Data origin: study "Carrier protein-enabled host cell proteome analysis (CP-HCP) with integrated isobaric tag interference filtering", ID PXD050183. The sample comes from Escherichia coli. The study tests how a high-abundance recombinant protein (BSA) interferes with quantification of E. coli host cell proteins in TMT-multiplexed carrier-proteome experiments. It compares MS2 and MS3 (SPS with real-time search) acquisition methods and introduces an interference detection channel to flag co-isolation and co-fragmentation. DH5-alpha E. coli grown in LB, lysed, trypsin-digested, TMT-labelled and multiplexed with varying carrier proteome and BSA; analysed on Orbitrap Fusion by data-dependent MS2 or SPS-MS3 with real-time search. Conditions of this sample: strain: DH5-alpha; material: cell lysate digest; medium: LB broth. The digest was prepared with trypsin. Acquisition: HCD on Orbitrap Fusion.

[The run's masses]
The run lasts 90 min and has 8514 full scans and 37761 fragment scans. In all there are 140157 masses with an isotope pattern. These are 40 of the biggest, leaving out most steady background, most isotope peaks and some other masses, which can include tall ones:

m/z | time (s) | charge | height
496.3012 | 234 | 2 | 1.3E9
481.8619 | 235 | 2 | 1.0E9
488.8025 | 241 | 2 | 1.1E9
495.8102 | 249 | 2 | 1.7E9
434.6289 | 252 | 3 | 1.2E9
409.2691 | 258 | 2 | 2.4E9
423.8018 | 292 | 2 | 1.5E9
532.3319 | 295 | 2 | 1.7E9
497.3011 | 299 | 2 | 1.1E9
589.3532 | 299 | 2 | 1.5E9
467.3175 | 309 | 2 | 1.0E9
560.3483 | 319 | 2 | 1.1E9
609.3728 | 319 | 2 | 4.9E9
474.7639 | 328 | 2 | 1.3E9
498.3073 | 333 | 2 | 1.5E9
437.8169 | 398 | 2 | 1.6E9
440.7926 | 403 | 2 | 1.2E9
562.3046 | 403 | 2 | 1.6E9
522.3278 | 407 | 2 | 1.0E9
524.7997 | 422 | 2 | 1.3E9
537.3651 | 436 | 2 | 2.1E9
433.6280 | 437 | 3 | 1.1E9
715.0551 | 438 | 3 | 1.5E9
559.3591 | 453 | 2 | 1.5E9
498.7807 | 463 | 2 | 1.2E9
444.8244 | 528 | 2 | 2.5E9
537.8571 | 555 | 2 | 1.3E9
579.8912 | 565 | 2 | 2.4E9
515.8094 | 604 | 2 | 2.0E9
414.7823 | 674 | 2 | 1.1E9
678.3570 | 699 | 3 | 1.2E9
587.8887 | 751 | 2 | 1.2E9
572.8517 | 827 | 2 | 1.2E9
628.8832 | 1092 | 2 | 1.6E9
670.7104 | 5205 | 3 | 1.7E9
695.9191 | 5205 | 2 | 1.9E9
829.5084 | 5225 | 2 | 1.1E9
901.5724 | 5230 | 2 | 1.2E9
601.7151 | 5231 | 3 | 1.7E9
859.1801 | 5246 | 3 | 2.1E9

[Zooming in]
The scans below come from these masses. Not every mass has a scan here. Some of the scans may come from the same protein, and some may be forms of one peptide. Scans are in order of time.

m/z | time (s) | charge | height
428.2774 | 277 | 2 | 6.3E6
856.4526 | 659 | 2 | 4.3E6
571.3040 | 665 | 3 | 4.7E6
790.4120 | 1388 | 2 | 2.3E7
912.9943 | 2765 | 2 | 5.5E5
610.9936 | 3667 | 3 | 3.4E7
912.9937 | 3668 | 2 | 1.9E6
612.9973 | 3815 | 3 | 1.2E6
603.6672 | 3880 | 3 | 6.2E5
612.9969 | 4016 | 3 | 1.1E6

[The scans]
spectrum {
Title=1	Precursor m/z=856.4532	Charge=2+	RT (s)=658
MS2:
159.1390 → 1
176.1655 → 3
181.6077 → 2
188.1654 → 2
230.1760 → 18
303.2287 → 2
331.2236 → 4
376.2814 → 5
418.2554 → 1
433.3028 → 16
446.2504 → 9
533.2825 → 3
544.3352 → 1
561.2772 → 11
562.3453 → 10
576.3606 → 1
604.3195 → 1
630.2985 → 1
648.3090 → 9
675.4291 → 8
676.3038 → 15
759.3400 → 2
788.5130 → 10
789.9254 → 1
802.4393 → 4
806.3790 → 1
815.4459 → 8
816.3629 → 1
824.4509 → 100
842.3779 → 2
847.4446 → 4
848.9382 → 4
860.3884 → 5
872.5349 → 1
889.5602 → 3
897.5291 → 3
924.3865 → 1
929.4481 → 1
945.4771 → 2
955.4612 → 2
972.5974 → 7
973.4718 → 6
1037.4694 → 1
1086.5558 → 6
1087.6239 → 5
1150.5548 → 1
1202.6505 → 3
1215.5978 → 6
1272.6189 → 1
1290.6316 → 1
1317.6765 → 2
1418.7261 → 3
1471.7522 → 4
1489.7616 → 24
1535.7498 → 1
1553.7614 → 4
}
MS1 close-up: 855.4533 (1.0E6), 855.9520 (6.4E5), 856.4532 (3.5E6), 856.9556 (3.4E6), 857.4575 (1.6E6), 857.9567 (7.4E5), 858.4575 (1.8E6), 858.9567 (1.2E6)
Best match: [TMT6plex]-TDDDM[Oxidation]TIIEGK[TMT6plex] (0.99)
What each peak is: 303.23 -> a1 | 331.22 -> b1 | 376.28 -> y1 | 418.26 -> a2 | 433.30 -> y2 | 446.25 -> b2 | 533.28 -> a3 | 544.34 -> y3-H2O | 561.28 -> b3 | 562.35 -> y3 | 648.31 -> a4 | 675.43 -> y4 | 676.30 -> b4 | 759.34 -> b5-CH4SO | 788.51 -> y5 | 824.45 -> prec-CH4SO 2+ | 847.44 -> prec-H2O 2+ | 860.39 -> b6-CH4SO | 872.53 -> y6-NH3 | 889.56 -> y6 | 924.39 -> b6 | 972.60 -> y7-CH4SO | 973.47 -> b7-CH4SO | 1037.47 -> b7 | 1086.56 -> b8-CH4SO | 1087.62 -> y8-CH4SO | 1150.55 -> b8 | 1202.65 -> y9-CH4SO | 1215.60 -> b9-CH4SO | 1272.62 -> b10-CH4SO | 1317.68 -> y10-CH4SO

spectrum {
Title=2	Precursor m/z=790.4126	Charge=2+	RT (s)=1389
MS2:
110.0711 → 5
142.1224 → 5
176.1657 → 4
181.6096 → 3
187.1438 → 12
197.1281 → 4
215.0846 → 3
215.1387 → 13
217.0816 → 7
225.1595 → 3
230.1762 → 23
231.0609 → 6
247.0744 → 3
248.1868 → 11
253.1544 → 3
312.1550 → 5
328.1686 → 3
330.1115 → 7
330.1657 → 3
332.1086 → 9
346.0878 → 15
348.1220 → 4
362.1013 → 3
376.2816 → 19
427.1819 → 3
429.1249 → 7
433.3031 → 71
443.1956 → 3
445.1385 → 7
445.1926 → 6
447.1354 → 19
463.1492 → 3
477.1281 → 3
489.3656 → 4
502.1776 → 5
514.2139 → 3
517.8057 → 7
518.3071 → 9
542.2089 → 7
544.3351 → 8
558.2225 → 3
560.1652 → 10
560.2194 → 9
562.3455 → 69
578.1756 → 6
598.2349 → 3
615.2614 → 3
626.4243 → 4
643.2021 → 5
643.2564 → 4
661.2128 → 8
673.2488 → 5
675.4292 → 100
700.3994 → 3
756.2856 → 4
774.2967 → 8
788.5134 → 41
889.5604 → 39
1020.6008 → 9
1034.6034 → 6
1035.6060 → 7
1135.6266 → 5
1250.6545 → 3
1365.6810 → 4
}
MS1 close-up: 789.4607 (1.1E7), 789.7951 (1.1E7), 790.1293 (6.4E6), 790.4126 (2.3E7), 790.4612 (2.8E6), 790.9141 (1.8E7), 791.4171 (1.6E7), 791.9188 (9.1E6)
Against scan 1, this peptide measures about 132.08 Da lighter. Shared peaks include scan 1's y1, y2, y3, y4, y5 and y6.
Best match: LTDDDMTIIEGK[TMT6plex] (0.99)
What each peak is: 187.14 -> a2 | 197.13 -> b2-H2O | 215.14 -> b2 | 217.08 -> internal TD | 231.06 -> internal DD | 247.07 -> internal DM | 312.16 -> b3-H2O | 330.11 -> internal DMT-H2O | 330.17 -> b3 | 332.11 -> internal TDD | 346.09 -> internal DDD | 348.12 -> internal DMT | 362.10 -> internal DDM | 376.28 -> y1 | 427.18 -> b4-H2O | 433.30 -> y2 | 445.19 -> b4 | 447.14 -> internal TDDD | 463.15 -> internal DDMT | 477.13 -> internal DDDM | 542.21 -> b5-H2O | 544.34 -> y3-H2O | 560.22 -> b5 | 562.35 -> y3 | 673.25 -> b6-H2O | 675.43 -> y4 | 774.30 -> b7-H2O | 788.51 -> y5 | 889.56 -> y6 | 1020.60 -> y7 | 1135.63 -> y8 | 1250.65 -> y9 | 1365.68 -> y10

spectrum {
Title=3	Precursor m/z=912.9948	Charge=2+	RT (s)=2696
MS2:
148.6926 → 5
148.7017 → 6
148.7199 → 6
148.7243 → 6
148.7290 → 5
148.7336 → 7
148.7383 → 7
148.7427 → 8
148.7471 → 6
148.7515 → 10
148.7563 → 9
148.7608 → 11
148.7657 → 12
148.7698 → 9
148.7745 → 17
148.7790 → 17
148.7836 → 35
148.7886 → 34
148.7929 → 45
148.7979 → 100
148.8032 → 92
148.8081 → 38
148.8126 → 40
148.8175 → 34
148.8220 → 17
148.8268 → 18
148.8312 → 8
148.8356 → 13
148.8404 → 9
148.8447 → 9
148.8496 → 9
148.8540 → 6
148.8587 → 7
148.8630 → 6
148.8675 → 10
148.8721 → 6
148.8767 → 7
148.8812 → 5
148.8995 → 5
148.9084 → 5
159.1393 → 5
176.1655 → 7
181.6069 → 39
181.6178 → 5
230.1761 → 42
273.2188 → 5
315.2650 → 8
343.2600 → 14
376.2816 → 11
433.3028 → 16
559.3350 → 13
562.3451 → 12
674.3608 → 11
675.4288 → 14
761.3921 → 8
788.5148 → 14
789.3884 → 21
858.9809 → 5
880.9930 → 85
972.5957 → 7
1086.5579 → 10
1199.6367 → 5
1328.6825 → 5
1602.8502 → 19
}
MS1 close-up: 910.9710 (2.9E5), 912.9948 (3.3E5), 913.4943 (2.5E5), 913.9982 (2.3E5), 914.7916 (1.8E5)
Against scan 1, the neutral mass is about 113.08 Da heavier. Shared peaks include scan 1's y1, y2, y3, y4 and y5. Moved by the same mass: that scan's b2 to 559.34 (b3 here), b3 to 674.36 (b4 here), b4 to 789.39 (b5 here).
Best match: [TMT6plex]-LTDDDM[Oxidation]TIIEGK[TMT6plex] (0.90)
What each peak is: 315.27 -> a1 | 343.26 -> b1 | 376.28 -> y1 | 433.30 -> y2 | 559.34 -> b3 | 562.35 -> y3 | 674.36 -> b4 | 675.43 -> y4 | 761.39 -> a5 | 788.51 -> y5 | 789.39 -> b5 | 880.99 -> prec-CH4SO 2+ | 972.60 -> y7-CH4SO | 1086.56 -> b8-CH4SO | 1328.68 -> b10-CH4SO

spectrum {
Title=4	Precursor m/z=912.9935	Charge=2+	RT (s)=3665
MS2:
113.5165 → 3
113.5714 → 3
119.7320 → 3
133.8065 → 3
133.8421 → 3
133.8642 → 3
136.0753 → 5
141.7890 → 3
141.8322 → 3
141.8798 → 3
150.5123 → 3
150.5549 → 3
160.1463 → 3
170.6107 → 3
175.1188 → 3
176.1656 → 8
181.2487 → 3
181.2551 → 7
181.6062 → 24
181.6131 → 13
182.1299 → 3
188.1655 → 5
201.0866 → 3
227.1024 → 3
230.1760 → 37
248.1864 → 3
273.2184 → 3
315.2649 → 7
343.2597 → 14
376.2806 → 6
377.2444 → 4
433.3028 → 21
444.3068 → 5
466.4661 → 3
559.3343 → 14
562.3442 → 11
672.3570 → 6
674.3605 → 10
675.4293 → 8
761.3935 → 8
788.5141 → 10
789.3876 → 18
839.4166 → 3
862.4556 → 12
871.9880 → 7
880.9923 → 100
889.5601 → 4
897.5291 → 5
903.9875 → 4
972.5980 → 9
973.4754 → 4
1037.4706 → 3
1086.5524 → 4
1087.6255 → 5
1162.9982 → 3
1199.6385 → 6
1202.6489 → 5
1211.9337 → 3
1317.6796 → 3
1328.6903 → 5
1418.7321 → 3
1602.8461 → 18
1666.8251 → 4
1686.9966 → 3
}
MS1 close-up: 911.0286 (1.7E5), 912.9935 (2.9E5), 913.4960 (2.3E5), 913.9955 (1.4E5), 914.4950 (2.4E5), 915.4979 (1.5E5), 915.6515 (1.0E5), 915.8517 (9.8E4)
Same precursor as scan 3, but 16 min later. Recurring here: scan 3's b3, b4, b5, y1, y2, y3, y4 and y5.
Best match: [TMT6plex]-LTDDDM[Oxidation]TIIEGK[TMT6plex] (0.99)
What each peak is: 315.26 -> a1 | 343.26 -> b1 | 376.28 -> y1 | 433.30 -> y2 | 444.31 -> b2 | 559.33 -> b3 | 562.34 -> y3 | 674.36 -> b4 | 675.43 -> y4 | 761.39 -> a5 | 788.51 -> y5 | 789.39 -> b5 | 880.99 -> prec-CH4SO 2+ | 889.56 -> y6 | 903.99 -> prec-H2O 2+ | 972.60 -> y7-CH4SO | 973.48 -> b7-CH4SO | 1037.47 -> b7 | 1087.63 -> y8-CH4SO | 1199.64 -> b9-CH4SO | 1202.65 -> y9-CH4SO | 1317.68 -> y10-CH4SO | 1328.69 -> b10-CH4SO | 1418.73 -> y11-CH4SO

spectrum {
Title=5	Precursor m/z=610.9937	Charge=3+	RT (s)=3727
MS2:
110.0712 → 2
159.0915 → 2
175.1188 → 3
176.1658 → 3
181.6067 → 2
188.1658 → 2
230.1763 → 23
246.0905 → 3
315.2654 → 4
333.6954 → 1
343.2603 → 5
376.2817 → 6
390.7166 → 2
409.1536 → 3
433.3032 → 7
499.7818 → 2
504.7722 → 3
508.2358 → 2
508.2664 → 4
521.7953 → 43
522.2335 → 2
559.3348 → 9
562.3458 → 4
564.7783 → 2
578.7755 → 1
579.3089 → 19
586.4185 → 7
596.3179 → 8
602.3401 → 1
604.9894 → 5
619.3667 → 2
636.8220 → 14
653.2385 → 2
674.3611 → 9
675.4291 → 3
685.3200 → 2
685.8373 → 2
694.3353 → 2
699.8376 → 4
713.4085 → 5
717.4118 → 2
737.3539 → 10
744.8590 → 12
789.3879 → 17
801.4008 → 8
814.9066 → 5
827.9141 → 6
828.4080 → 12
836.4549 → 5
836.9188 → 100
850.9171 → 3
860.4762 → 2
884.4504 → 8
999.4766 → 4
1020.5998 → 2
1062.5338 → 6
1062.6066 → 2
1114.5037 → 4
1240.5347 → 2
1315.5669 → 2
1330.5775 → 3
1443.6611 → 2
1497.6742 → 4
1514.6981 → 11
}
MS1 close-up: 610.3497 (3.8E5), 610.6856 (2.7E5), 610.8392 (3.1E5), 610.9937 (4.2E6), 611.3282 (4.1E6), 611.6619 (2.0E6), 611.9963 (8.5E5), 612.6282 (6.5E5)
Compared with scan 2, this peptide measures about 251.15 Da heavier. Recurring here: that scan's y1, y2, y3, y4 and y7.
Best match: [TMT6plex]-LTDDDMTIIEGK[TMT6plex] and a sodium ion in place of a proton (+21.982 Da), position not fixed by the fragments (0.90)
What each peak is: 315.27 -> a1 | 343.26 -> b1 | 376.28 -> y1 | 433.30 -> y2 | 559.33 -> b3 | 562.35 -> y3 | 579.31 -> y8 2+ | 604.99 -> prec-H2O 3+ | 636.82 -> y9 2+ | 674.36 -> b4 | 675.43 -> y4 | 685.32 -> y10-H2O 2+ | 685.84 -> y10-NH3 2+ | 694.34 -> y10 2+ | 744.86 -> y11 2+ | 1020.60 -> y7

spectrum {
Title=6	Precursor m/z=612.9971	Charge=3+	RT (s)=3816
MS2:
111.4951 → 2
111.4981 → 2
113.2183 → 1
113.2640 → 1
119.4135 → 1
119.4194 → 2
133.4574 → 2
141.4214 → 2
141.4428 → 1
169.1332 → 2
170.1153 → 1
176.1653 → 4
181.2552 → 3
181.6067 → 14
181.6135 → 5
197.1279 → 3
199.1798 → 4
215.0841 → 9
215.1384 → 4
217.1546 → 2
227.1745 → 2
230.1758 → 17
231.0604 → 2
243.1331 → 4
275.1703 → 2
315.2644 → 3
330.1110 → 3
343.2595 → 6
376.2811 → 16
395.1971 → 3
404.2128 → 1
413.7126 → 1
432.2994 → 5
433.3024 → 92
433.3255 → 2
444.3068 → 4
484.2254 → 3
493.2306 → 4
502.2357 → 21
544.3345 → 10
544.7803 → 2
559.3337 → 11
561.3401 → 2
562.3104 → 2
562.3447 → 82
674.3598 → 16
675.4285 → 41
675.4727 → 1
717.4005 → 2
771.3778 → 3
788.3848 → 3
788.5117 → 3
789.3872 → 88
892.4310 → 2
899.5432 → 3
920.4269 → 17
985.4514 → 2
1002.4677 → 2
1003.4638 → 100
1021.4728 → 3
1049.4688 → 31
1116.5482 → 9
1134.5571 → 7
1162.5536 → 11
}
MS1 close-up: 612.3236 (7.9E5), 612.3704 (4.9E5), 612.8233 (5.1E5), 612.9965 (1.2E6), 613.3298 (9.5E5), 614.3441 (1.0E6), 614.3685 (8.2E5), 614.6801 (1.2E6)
Compared with scan 2, the neutral mass is about 257.16 Da heavier. Recurring here: that scan's y1, y2, y3, y4 and y5.
Best match: [TMT6plex]-LTDDDMT[Formyl]IIEGK[TMT6plex] (0.90)
What each peak is: 217.15 -> y2 2+ | 315.26 -> a1 | 343.26 -> b1 | 376.28 -> y1 | 433.30 -> y2 | 444.31 -> b2 | 544.33 -> y3-H2O | 559.33 -> b3 | 562.34 -> y3 | 674.36 -> b4 | 675.43 -> y4 | 771.38 -> b5-H2O | 788.51 -> y5 | 789.39 -> b5 | 892.43 -> a6 | 899.54 -> y6-H2O | 920.43 -> b6 | 1021.47 -> a7 | 1049.47 -> b7 | 1134.56 -> a8 | 1162.55 -> b8

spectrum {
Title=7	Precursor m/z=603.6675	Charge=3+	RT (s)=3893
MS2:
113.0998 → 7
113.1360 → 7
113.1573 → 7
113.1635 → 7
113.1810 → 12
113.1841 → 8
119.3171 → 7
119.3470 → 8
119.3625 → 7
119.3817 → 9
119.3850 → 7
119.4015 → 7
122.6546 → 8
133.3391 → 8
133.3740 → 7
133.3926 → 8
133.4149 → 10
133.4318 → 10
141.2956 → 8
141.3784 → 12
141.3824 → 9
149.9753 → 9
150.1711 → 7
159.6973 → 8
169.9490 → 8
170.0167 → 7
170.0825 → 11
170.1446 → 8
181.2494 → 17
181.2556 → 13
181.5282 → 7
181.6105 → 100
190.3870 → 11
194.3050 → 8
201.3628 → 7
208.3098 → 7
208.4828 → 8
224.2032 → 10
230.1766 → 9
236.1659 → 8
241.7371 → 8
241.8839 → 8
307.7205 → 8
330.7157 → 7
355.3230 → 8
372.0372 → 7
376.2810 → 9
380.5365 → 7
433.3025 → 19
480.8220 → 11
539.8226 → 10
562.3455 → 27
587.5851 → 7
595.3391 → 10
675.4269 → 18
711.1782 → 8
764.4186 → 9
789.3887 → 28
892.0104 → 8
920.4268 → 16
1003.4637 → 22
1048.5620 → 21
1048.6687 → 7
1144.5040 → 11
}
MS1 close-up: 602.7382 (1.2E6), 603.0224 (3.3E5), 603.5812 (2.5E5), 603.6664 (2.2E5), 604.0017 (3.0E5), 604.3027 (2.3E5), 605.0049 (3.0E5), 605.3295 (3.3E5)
Relative to scan 2, the neutral mass is about 229.17 Da heavier. Recurring here: that scan's y1, y2, y3 and y4. Shifted by that mass: scan 2's b5 to 789.39.
Best match: [TMT6plex]-LTDDDMTIIEGK[TMT6plex] (0.99)
What each peak is: 376.28 -> y1 | 433.30 -> y2 | 562.35 -> y3 | 675.43 -> y4 | 789.39 -> b5 | 920.43 -> b6 | 1003.46 -> b7-H2O

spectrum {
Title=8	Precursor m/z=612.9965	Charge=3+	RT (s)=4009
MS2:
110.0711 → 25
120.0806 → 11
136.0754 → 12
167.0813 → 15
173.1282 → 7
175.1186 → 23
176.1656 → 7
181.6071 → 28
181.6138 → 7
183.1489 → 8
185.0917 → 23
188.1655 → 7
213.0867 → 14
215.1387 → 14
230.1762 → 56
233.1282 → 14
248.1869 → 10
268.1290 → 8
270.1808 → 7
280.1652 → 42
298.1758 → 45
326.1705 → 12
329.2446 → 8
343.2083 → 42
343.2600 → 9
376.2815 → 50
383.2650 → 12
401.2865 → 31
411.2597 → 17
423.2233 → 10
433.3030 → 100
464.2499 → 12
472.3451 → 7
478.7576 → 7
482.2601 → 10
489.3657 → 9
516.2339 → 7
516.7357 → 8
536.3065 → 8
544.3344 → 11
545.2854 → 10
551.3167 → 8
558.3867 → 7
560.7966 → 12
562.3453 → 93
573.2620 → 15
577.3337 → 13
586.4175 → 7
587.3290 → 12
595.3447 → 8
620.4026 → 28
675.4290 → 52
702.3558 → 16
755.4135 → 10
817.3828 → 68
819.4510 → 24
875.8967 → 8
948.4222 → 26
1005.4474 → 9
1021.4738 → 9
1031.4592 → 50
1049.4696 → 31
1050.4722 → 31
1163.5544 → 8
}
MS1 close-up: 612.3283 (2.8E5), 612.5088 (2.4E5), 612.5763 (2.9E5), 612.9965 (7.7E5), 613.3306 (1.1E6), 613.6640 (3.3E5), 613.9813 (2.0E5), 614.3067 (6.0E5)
The same precursor as scan 6, but 3 min later. A modification may sit on another residue here, which would move the fragments between the two sites. The peaks in common include scan 6's b1, b7, y1, y2, y3 and y4.
Best match: [TMT6plex]-LT[Formyl]DDDMTIIEGK[TMT6plex] (0.85)
What each peak is: 343.26 -> b1 | 376.28 -> y1 | 433.30 -> y2 | 544.33 -> y3-H2O | 562.35 -> y3 | 587.33 -> b3 | 675.43 -> y4 | 702.36 -> b4 | 817.38 -> b5 | 948.42 -> b6 | 1021.47 -> a7 | 1031.46 -> b7-H2O | 1049.47 -> b7 | 1050.47 -> b7 iso1

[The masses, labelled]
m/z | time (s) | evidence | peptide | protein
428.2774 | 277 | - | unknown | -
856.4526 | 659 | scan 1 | [TMT6plex]-TDDDM[Oxidation]TIIEGK[TMT6plex] | yjbJ
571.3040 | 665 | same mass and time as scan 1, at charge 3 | [TMT6plex]-TDDDM[Oxidation]TIIEGK[TMT6plex] | yjbJ
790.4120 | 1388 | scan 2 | LTDDDMTIIEGK[TMT6plex] | yjbJ
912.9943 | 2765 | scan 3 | [TMT6plex]-LTDDDM[Oxidation]TIIEGK[TMT6plex] | yjbJ
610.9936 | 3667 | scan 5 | [TMT6plex]-LTDDDMTIIEGK[TMT6plex], carrying a sodium ion in place of a proton (+21.982 Da) at an undetermined site | yjbJ
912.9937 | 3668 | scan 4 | [TMT6plex]-LTDDDM[Oxidation]TIIEGK[TMT6plex] | yjbJ
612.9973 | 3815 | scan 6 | [TMT6plex]-LTDDDMT[Formyl]IIEGK[TMT6plex] | yjbJ
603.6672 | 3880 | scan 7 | [TMT6plex]-LTDDDMTIIEGK[TMT6plex] | yjbJ
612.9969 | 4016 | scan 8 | [TMT6plex]-LT[Formyl]DDDMTIIEGK[TMT6plex] | yjbJ

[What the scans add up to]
- Scans 1, 2, 3, 4, 5, 6, 7 and 8: 2 peptides of UPF0337 protein YjbJ (yjbJ, P68207). These scans cover residues 24-35 of its 69 residues.